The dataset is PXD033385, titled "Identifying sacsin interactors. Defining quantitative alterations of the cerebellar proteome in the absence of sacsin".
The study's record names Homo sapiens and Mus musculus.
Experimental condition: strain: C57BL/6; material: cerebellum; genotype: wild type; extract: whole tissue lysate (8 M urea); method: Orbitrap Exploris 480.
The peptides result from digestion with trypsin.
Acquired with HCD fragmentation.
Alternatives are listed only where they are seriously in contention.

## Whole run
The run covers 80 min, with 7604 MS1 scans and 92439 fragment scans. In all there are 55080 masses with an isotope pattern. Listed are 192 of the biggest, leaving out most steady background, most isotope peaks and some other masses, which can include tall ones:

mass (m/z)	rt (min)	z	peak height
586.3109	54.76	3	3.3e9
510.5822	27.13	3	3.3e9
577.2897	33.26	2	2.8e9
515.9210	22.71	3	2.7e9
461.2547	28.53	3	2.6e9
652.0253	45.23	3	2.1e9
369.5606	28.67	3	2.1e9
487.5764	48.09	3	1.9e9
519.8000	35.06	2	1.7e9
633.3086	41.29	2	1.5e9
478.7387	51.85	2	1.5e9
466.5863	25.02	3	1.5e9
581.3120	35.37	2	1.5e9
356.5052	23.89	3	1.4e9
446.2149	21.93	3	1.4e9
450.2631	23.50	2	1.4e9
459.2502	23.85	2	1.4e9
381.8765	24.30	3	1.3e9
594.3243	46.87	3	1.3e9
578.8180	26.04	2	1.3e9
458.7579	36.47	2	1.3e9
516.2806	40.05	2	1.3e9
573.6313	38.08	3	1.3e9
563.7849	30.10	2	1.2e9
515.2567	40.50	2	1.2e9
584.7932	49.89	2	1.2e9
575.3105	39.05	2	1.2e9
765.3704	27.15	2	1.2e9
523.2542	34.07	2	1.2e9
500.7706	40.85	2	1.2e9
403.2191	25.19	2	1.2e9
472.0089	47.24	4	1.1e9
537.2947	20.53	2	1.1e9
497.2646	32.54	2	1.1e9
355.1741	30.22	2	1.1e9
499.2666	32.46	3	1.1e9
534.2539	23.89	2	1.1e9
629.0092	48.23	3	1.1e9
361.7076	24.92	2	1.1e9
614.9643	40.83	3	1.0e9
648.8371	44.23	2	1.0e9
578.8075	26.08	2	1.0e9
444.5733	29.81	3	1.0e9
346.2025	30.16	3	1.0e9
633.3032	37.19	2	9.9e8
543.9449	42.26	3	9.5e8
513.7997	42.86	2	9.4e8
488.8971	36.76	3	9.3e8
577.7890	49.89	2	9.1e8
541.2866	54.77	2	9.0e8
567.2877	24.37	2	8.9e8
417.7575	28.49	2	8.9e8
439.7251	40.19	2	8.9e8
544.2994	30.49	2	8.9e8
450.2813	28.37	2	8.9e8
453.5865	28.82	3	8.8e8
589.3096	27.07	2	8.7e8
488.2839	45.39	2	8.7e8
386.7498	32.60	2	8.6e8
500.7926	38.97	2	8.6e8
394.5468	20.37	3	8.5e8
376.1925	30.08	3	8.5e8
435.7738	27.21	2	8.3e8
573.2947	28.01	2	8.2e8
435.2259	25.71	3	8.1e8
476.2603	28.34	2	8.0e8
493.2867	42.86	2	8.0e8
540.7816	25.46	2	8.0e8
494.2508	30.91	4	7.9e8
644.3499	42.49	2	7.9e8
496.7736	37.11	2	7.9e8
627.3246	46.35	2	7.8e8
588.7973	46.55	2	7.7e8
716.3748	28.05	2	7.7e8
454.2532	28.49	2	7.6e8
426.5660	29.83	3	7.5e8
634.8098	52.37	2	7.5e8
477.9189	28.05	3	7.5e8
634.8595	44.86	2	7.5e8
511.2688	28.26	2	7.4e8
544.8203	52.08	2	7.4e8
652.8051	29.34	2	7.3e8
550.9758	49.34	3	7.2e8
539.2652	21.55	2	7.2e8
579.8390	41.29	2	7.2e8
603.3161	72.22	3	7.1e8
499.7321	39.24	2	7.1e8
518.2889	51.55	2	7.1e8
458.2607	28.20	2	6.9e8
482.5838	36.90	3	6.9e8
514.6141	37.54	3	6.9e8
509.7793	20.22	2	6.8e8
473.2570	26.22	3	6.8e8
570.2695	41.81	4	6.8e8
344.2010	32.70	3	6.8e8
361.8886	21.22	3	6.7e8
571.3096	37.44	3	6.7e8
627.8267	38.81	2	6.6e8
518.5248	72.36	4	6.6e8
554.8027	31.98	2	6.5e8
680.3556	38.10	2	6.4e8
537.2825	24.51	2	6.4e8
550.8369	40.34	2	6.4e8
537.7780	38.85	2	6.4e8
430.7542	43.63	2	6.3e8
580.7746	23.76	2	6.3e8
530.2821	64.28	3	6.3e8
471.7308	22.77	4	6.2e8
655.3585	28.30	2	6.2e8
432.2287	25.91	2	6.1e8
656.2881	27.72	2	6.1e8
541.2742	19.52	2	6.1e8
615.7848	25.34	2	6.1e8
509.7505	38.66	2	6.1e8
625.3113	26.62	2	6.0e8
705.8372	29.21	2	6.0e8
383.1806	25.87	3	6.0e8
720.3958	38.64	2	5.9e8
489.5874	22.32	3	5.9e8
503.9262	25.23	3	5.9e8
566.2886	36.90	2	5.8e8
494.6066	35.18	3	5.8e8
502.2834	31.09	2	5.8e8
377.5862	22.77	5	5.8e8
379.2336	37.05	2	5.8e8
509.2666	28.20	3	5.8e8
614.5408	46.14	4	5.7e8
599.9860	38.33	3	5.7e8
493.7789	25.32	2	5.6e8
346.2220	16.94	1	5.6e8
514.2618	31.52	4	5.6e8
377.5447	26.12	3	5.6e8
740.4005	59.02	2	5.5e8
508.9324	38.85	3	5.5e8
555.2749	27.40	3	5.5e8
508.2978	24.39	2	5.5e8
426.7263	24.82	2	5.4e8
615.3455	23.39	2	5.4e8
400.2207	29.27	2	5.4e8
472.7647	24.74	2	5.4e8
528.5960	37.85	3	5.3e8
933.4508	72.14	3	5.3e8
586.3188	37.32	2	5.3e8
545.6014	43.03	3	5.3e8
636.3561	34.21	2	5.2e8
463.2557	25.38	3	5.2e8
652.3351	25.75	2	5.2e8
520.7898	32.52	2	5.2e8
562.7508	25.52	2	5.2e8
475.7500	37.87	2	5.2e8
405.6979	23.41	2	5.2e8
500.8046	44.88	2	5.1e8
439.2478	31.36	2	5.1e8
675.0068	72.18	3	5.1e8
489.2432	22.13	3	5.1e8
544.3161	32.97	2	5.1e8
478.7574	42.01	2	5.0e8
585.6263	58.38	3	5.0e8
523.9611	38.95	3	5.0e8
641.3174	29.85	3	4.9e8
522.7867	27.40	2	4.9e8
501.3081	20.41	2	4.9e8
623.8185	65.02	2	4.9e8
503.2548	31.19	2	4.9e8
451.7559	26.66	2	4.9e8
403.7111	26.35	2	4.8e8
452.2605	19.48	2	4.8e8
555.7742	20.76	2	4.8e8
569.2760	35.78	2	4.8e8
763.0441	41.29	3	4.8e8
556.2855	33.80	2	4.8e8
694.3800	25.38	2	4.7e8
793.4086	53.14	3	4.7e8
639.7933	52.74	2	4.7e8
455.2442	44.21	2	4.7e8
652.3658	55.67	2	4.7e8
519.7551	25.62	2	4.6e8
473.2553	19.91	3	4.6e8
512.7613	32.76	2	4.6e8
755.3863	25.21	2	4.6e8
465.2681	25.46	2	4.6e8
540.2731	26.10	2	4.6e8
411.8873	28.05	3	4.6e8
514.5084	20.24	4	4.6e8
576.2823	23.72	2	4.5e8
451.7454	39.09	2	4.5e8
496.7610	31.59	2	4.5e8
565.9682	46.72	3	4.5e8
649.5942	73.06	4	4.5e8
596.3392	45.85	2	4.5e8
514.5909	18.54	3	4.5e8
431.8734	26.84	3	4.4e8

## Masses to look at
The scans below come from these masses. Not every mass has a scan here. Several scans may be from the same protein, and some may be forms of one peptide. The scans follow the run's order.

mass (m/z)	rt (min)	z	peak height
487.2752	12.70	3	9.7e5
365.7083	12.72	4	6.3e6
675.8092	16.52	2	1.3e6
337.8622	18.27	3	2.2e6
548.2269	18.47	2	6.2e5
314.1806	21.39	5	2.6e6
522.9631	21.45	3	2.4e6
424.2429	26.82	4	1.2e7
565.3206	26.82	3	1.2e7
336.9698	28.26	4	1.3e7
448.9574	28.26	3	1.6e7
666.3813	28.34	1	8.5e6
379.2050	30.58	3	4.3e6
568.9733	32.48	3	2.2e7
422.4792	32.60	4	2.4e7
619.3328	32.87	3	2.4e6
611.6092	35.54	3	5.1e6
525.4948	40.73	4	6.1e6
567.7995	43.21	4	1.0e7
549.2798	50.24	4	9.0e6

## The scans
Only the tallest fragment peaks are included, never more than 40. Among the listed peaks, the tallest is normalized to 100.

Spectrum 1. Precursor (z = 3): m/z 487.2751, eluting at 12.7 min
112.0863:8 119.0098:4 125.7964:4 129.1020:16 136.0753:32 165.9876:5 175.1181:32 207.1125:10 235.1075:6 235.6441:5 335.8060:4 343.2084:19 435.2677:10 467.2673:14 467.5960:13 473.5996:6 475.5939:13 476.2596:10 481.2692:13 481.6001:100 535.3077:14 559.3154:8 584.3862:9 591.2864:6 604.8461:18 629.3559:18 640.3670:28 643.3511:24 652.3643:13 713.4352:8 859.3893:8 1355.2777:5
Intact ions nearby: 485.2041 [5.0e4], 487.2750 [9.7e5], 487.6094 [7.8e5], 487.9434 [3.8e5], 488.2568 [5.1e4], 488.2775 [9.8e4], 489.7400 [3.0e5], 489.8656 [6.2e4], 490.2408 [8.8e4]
Peptide: YARAERELKPAR (prob. 0.99)
Peaks accounted for: y1 (175.12), y3 (343.21), y5 (584.39), y6 (713.44), y7++ (435.27), y9++ (535.31), b2 (235.11), b5 (591.29), b11++ (643.35), y10-NH3++ (604.85), y11-NH3++ (640.37), a2 (207.11), prec-H2O+++ (481.27), prec-NH3+++ (481.60), imm. R-NH3 (112.09), imm. Y (136.08)

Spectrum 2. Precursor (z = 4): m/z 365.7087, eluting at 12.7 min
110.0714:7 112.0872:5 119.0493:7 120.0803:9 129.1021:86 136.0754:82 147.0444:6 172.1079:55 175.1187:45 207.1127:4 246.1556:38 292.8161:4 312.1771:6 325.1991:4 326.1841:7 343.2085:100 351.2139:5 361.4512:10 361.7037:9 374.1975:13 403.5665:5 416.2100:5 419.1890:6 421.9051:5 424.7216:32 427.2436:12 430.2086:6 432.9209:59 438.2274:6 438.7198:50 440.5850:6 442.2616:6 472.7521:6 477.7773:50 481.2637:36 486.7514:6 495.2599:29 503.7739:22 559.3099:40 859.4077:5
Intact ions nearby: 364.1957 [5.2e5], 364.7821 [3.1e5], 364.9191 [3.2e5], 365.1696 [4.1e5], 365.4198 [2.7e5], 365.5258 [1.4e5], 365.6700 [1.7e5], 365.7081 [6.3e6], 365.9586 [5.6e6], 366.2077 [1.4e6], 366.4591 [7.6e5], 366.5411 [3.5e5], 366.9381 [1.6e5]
Peptide: YARAERELKPAR (prob. 0.99)
Peaks accounted for: y1 (175.12), y2 (246.16), y3 (343.21), y3++ (172.11), y11+++ (432.92), b6++ (374.20), b7++ (438.72), b7+++ (292.82), b8++ (495.26), b9++ (559.31), y3-H2O (325.20), y3-NH3 (326.18), b7-NH3 (859.41), b7-NH3++ (430.21), b8-NH3++ (486.75), a2 (207.11), prec-NH3++++ (361.45), imm. R-NH3 (112.09), imm. Y (136.08), prec-NH3++++ 13C (361.70)

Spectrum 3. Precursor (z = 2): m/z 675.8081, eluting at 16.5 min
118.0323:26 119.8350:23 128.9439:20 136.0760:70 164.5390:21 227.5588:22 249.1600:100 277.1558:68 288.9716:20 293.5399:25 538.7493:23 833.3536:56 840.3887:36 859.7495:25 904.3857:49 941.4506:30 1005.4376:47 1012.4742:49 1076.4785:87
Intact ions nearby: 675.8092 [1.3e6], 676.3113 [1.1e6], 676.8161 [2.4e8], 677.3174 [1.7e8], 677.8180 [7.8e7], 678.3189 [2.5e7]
Peptide: unassigned

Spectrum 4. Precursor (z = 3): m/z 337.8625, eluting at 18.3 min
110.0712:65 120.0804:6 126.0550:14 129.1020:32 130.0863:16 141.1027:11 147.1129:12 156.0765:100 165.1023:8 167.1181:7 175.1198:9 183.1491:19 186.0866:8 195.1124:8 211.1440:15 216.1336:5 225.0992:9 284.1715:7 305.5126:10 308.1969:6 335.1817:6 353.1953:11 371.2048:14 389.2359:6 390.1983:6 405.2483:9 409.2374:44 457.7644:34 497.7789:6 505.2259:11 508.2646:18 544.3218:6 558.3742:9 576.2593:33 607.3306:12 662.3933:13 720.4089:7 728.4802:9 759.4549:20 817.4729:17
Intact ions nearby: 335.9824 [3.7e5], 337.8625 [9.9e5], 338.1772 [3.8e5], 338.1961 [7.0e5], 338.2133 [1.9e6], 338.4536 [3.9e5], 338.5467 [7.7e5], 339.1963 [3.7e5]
Peptide: PPPLVHSKH (prob. 0.99)
Peaks accounted for: y1 (156.08), y2 (284.17), y3 (371.20), y4 (508.26), y5 (607.33), y6 (720.41), y7 (817.47), y7++ (409.24), y8++ (457.76), y8+++ (305.51), b2 (195.11), b4 (405.25), y3-H2O (353.20), a2 (167.12), PL-CO internal (183.15), PL internal (211.14), SK internal (216.13), HS internal (225.10), PPL internal (308.20), PPLVH internal (544.32), PLVHSK internal (662.39), imm. H (110.07)

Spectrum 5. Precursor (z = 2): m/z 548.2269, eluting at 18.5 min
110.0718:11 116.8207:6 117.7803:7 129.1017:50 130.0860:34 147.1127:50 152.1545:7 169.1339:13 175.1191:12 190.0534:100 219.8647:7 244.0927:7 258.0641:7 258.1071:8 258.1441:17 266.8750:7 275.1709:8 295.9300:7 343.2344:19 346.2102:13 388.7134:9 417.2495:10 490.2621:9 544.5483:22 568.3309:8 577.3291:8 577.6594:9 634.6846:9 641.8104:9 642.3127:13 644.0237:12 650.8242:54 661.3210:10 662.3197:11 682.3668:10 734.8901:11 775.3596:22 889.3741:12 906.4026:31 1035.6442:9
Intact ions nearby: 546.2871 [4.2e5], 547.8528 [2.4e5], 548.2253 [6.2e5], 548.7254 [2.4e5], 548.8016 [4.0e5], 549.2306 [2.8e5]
Peptide: [Acetyl]-M[Oxidation]MNEDAAQK (prob. 0.99)
Peaks accounted for: y1 (147.11), y2 (275.17), y3 (346.21), y4 (417.25), y6 (661.32), y7 (775.36), y8 (906.40), b1 (190.05), y1-H2O (129.10), y1-NH3 (130.09), y2-NH3 (258.14), y8-NH3 (889.37), NE internal (244.09), DAA internal (258.11)

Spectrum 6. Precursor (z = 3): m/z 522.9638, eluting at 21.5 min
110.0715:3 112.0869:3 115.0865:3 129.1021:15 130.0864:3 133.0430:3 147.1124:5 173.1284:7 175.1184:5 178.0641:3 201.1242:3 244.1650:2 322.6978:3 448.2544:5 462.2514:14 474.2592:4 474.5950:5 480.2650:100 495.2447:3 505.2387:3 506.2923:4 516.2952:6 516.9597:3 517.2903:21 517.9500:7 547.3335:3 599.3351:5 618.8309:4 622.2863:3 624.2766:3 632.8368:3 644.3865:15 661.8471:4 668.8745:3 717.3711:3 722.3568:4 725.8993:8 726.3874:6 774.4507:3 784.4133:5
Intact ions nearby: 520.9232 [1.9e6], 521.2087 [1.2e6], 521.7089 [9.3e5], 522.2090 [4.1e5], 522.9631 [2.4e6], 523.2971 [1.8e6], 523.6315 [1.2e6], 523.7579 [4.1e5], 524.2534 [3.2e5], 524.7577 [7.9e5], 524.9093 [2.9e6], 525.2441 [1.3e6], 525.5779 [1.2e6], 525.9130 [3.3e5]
Peptide: VNRWGPGRPPFRK (prob. 0.99)
Peaks accounted for: y1 (147.11), y4 (547.33), y5 (644.39), y5++ (322.70), y9++ (506.29), y10++ (599.34), b8++ (462.25), b11++ (632.84), y1-H2O (129.10), y1-NH3 (130.09), y11-NH3++ (668.87), y12-NH3++ (725.90), prec-H2O+++ (516.96), prec-NH3+++ (517.29), imm. R-NH3 (112.09)

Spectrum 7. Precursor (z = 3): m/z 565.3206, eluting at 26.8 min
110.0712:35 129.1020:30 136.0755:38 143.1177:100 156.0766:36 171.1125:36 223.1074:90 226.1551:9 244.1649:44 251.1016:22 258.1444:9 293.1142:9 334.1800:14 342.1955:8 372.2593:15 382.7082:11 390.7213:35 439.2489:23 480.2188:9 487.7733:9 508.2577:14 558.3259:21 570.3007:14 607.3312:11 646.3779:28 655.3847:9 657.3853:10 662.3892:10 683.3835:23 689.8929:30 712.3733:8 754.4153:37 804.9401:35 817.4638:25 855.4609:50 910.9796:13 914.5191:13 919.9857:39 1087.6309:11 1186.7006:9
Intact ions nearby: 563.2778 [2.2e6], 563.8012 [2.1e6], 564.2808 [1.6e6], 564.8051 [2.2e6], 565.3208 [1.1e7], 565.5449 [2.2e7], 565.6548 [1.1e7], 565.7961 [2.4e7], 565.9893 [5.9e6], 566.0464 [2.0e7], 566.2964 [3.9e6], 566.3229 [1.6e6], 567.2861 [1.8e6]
Relative to scan 4, this peptide measures about 682.37 Da heavier. Recurring here: scan 4's y1, y4, y5 and y7. Shifted by that mass: scan 4's b4 to 1087.63 (b10 here).
Peptide: GQDIRIPPPLVHSKH (prob. 0.99)
Peaks accounted for: y1 (156.08), y4 (508.26), y5 (607.33), y7 (817.46), y8 (914.52), b5 (570.30), b6 (683.38), b6++ (342.20), b7++ (390.72), b8++ (439.25), b9++ (487.77), b10 (1087.63), b11 (1186.70), b12++ (662.39), a6 (655.38), imm. H (110.07)

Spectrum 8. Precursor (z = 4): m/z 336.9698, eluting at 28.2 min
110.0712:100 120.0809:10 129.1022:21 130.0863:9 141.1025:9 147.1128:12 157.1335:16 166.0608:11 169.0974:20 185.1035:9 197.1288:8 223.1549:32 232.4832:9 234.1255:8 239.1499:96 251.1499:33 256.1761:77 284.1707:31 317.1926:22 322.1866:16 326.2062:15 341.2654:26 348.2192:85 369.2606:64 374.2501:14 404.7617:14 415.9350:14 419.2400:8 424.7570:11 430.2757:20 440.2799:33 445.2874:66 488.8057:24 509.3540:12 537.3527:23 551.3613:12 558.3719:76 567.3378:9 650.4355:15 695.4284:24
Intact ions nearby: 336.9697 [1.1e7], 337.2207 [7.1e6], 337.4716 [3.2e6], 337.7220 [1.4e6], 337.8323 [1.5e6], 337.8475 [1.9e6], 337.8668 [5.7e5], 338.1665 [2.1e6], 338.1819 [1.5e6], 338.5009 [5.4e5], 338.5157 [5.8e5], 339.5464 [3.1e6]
Peptide: VRLPALHIAARK (prob. 0.99)
Peaks accounted for: y1 (147.11), y3 (374.25), y4 (445.29), y5 (558.37), y6 (695.43), y6++ (348.22), y6+++ (232.48), y7++ (404.76), y8++ (440.28), y9++ (488.81), y9+++ (326.21), y11+++ (415.94), b2 (256.18), b3 (369.26), b5 (537.35), b6 (650.44), y1-H2O (129.10), y1-NH3 (130.09), b2-NH3 (239.15), b2-NH3++ (120.08), a3 (341.27), a5 (509.35), PA-CO internal (141.10), PA internal (169.10), LH-CO internal (223.15), LH internal (251.15), ALH internal (322.19), PALH internal (419.24), imm. H (110.07)

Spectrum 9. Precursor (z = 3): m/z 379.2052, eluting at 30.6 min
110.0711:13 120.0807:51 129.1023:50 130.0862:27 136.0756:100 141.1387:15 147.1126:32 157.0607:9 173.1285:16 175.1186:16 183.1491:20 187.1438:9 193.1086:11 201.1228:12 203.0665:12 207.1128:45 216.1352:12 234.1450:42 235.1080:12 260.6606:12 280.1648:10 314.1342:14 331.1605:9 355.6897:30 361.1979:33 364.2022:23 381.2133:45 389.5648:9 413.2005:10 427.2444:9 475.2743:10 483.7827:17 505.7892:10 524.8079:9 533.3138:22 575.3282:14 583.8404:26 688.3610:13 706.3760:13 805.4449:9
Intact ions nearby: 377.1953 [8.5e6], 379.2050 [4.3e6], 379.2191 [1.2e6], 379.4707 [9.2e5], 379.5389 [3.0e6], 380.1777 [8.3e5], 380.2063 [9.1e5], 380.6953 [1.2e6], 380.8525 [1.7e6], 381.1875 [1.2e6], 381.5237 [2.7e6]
Peptide: KSDVET[Dehydrated]IFSK (prob. 0.65) or KSDVE[Dehydrated]TIFSK (prob. 0.25)
Peaks accounted for, assuming the first: y1 (147.11), y2 (234.15), y3 (381.21), y6 (706.38), y7 (805.44), b2 (216.14), b3 (331.16), y1-H2O (129.10), y1-NH3 (130.09), y5-H2O++ (280.16), y6-H2O (688.36), b3-NH3 (314.13), b4-NH3 (413.20), imm. F (120.08)

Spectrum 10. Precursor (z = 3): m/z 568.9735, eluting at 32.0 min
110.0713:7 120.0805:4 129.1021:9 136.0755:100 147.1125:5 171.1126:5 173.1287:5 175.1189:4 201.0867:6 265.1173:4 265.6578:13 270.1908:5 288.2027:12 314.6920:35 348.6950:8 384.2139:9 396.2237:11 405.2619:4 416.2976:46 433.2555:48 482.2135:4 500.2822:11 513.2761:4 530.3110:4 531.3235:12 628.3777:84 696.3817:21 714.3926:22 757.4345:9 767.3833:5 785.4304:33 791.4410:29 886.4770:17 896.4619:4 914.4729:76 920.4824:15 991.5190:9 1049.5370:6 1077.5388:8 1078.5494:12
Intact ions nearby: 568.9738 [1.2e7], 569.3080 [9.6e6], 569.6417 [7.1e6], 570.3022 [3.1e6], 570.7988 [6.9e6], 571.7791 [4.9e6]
Peptide: RLYPPSAEYPDLRK (prob. 0.99)
Peaks accounted for: y1 (147.11), y3 (416.30), y4 (531.32), y5 (628.38), y5++ (314.69), y6 (791.44), y6++ (396.22), y7 (920.48), y8 (991.52), y9 (1078.55), b2 (270.19), b3 (433.26), b4 (530.31), b4++ (265.66), b6 (714.39), b7 (785.43), b8 (914.47), b9 (1077.54), y1-H2O (129.10), b4-NH3 (513.28), b6-H2O (696.38), b6-H2O++ (348.70), b7-H2O++ (384.21), b8-H2O (896.46), a3 (405.26), a7 (757.43), a8 (886.48), a9 (1049.54), AE internal (201.09), imm. Y (136.08)

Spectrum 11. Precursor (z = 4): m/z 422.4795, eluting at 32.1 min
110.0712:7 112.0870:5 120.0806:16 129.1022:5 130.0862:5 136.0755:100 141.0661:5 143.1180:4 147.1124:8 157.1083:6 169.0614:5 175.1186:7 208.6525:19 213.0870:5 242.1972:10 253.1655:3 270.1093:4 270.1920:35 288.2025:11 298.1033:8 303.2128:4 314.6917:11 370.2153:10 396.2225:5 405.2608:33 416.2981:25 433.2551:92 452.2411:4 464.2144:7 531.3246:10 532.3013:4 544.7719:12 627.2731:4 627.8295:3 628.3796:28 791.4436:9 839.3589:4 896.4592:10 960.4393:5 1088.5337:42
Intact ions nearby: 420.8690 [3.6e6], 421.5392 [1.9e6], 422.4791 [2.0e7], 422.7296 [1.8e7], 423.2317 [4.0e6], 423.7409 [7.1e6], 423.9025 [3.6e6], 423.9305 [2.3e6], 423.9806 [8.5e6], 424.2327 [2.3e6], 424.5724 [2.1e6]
Against scan 10, the neutral mass is about 18.01 Da lighter. Recurring here: that scan's b3, y1, y3, y4, y5, y5++, y6 and y6++. Shifted by that mass: scan 10's b8 to 896.46.
Peptide: RLYPPS[Dehydrated]AEYPDLRK (prob. 0.55) or RLYPPSAE[Dehydrated]YPDLRK (prob. 0.30)
Peaks accounted for, assuming the first: y1 (147.11), y2 (303.21), y3 (416.30), y3++ (208.65), y4 (531.32), y5 (628.38), y5++ (314.69), y6 (791.44), y6++ (396.22), y11++ (627.83), b2 (270.19), b3 (433.26), b8 (896.46), y1-H2O (129.10), y1-NH3 (130.09), b2-NH3 (253.17), a2 (242.20), a3 (405.26), S[Dehydrated]A internal (141.07), PD internal (213.09), S[Dehydrated]AE internal (270.11), PPS[Dehydrated]AE internal (464.21), PPS[Dehydrated]AEY internal (627.27), imm. R-NH3 (112.09), imm. Y (136.08)

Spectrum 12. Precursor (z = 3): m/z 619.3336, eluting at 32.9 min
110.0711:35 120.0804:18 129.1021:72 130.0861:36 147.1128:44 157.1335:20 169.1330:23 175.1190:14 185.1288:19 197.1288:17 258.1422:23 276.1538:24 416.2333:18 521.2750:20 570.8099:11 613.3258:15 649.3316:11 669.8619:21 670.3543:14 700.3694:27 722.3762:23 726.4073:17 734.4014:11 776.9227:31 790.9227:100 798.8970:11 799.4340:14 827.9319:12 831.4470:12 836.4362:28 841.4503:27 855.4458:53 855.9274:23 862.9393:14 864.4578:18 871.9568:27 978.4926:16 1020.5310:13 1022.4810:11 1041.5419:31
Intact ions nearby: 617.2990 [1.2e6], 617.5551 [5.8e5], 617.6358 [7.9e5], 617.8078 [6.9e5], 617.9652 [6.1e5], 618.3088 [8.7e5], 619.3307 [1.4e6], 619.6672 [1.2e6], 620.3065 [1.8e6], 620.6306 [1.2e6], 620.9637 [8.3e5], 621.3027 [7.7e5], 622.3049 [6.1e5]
Peptide: IALDERGQRLGELEEK (prob. 0.90)
Peaks accounted for: y1 (147.11), y2 (276.15), y12++ (722.38), y14++ (836.44), y15++ (871.96), b2 (185.13), b12++ (669.86), b13++ (726.41), b14++ (790.92), b15++ (855.45), y1-H2O (129.10), y1-NH3 (130.09), y2-H2O (258.14), y10-H2O++ (570.81), y14-NH3++ (827.93), a2 (157.13), prec-H2O+++ (613.33)

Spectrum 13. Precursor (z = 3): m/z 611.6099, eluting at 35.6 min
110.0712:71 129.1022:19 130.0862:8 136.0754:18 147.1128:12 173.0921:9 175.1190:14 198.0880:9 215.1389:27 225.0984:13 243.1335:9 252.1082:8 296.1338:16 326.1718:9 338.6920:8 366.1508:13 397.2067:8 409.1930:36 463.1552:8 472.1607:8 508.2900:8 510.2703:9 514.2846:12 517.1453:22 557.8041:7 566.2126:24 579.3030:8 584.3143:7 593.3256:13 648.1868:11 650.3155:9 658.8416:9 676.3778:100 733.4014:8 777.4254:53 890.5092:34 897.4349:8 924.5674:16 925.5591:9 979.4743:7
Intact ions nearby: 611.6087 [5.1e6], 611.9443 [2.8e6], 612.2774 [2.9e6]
Peptide: HNNC[Trioxidation]MASHLTPAVYAR (prob. 0.90)
Peaks accounted for: y1 (175.12), y4 (508.29), y6 (676.38), y6++ (338.69), y7 (777.43), y8 (890.51), y9++ (514.28), y10++ (557.80), y11++ (593.33), y12++ (658.84), b2 (252.11), b3 (366.15), b4 (517.15), b5 (648.19), b8++ (472.16), y11-H2O++ (584.31), b8-H2O++ (463.16), LT internal (215.14), SH internal (225.10), ASH internal (296.13), imm. H (110.07), imm. Y (136.08)

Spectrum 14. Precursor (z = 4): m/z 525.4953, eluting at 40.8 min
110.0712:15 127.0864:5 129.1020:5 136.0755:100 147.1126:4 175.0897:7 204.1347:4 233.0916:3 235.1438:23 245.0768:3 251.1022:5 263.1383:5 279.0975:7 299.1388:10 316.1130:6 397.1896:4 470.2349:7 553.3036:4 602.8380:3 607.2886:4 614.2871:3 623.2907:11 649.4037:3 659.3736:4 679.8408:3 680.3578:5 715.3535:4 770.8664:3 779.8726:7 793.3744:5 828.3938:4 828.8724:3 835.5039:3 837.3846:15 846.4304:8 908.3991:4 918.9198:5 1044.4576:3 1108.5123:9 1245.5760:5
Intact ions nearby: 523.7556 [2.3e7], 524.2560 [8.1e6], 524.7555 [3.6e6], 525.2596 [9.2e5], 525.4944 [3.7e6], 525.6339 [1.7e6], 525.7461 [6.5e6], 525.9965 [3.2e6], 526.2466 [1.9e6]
Peptide: VYYDEAIHSIDWHHEGK (prob. 0.99)
Peaks accounted for: y1 (147.11), y2 (204.13), y4 (470.23), y5 (607.29), y6 (793.37), y6++ (397.19), y7 (908.40), y9 (1108.51), y10 (1245.58), y10++ (623.29), y12++ (715.35), y13++ (779.87), y14++ (837.38), y15++ (918.92), b2 (263.14), y1-H2O (129.10), y10-H2O++ (614.29), y13-H2O++ (770.87), y14-NH3++ (828.87), a2 (235.14), DE internal (245.08), YD-CO internal (251.10), YD internal (279.10), DEA internal (316.11), imm. H (110.07), imm. Y (136.08)

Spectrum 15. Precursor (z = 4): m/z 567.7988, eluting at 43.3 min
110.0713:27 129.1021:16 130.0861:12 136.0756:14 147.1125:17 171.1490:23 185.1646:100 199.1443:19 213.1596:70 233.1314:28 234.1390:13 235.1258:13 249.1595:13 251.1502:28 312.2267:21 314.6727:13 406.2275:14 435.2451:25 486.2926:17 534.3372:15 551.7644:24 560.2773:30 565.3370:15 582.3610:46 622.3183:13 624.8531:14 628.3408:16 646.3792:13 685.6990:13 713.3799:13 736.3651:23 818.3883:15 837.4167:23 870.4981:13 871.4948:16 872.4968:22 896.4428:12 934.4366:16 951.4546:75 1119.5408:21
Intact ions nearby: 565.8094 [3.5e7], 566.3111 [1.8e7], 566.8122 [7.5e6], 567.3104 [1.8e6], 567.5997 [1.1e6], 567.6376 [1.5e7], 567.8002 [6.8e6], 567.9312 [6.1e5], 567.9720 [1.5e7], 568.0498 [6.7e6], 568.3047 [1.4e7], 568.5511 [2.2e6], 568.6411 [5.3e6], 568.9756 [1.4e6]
Peptide: HLIIGVSSDRGLC[Trioxidation]GAIHSSVAK (prob. 0.40)
Peaks accounted for: y1 (147.11), y6 (628.34), y6++ (314.67), y9++ (435.25), y16++ (818.39), y18++ (896.44), b2 (251.15), b5 (534.34), b12++ (624.85), b18+++ (622.32), y1-H2O (129.10), y1-NH3 (130.09), imm. H (110.07)

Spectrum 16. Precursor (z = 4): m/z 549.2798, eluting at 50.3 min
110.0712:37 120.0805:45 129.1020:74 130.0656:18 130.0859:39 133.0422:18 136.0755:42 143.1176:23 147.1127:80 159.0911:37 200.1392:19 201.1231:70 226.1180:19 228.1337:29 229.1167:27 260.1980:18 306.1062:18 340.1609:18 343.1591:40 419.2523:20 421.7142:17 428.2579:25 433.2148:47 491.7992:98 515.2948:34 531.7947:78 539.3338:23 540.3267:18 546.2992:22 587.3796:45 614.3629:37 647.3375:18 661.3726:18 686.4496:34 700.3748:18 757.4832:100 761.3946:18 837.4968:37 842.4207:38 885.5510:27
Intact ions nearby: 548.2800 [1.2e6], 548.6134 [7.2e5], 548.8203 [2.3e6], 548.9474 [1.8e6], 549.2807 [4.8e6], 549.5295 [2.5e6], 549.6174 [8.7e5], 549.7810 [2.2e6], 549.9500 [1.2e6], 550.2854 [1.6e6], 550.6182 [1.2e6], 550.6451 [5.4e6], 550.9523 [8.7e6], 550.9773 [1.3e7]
Peptide: GGIDINTC[Carbamidomethyl]NQNGLNALHLAAK (prob. 0.90)
Peaks accounted for: y1 (147.11), y5 (539.33), y8 (837.50), y8++ (419.25), b3 (228.13), b4 (343.16), y1-H2O (129.10), y1-NH3 (130.09), y2-NH3 (201.12), a3 (200.14), imm. H (110.07), imm. C(cam) (133.04)
Another precursor seems to contribute: NPQAVLDVLK, charge 2, m/z 548.82; its peaks: y2 (260.20), b3 (340.16), y5 (587.38), y6 (686.45), y7 (757.48)

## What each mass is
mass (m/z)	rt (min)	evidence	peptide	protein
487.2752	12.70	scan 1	YARAERELKPAR	Atp5f1c
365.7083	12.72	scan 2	YARAERELKPAR	Atp5f1c
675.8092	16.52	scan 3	unknown	-
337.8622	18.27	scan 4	PPPLVHSKH	Ckmt1
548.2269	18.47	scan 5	[Acetyl]-M[Oxidation]MNEDAAQK	Ank2
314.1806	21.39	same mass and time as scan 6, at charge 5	VNRWGPGRPPFRK	Stxbp5l
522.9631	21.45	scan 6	VNRWGPGRPPFRK	Stxbp5l
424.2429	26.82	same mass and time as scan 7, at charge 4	GQDIRIPPPLVHSKH	Ckmt1
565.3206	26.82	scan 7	GQDIRIPPPLVHSKH	Ckmt1
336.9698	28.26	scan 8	VRLPALHIAARK	Ank2 (or a close relative)
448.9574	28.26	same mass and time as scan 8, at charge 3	VRLPALHIAARK	Ank2 (or a close relative)
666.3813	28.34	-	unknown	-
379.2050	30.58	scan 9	KSDVET[Dehydrated]IFSK (site uncertain)	Raly
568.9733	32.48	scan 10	RLYPPSAEYPDLRK	Ckmt1 (or a close relative)
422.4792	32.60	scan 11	RLYPPS[Dehydrated]AEYPDLRK (site uncertain)	Ckmt1 (or a close relative)
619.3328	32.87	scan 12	IALDERGQRLGELEEK	Stxbp5l
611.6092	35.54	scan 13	HNNC[Trioxidation]MASHLTPAVYAR	Ckmt1 (or a close relative)
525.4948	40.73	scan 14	VYYDEAIHSIDWHHEGK	Stxbp5l
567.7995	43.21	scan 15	HLIIGVSSDRGLC[Trioxidation]GAIHSSVAK (only a guess)	Atp5f1c, if the peptide is right
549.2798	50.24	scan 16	GGIDINTC[Carbamidomethyl]NQNGLNALHLAAK	Ank2

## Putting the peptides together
- Scans 4, 7, 10, 11 and 13: 4 peptides of Creatine kinase U-type, mitochondrial (Ckmt1, P30275). These scans cover residues 46-75 and 404-418 of its 418 residues. 2 of the peptides could also come from a close relative.
- Scans 5, 8 and 16: 3 peptides of Ankyrin-2 (Ank2, Q8C8R3). These scans cover residues 1-9, 53-73 and 191-202 of its 3898 residues. 1 of the peptides could also come from a close relative.
- Scans 6, 12 and 14: 3 peptides of Syntaxin-binding protein 5-like (Stxbp5l, Q5DQR4). These scans cover residues 246-262, 777-789 and 1140-1155 of its 1185 residues.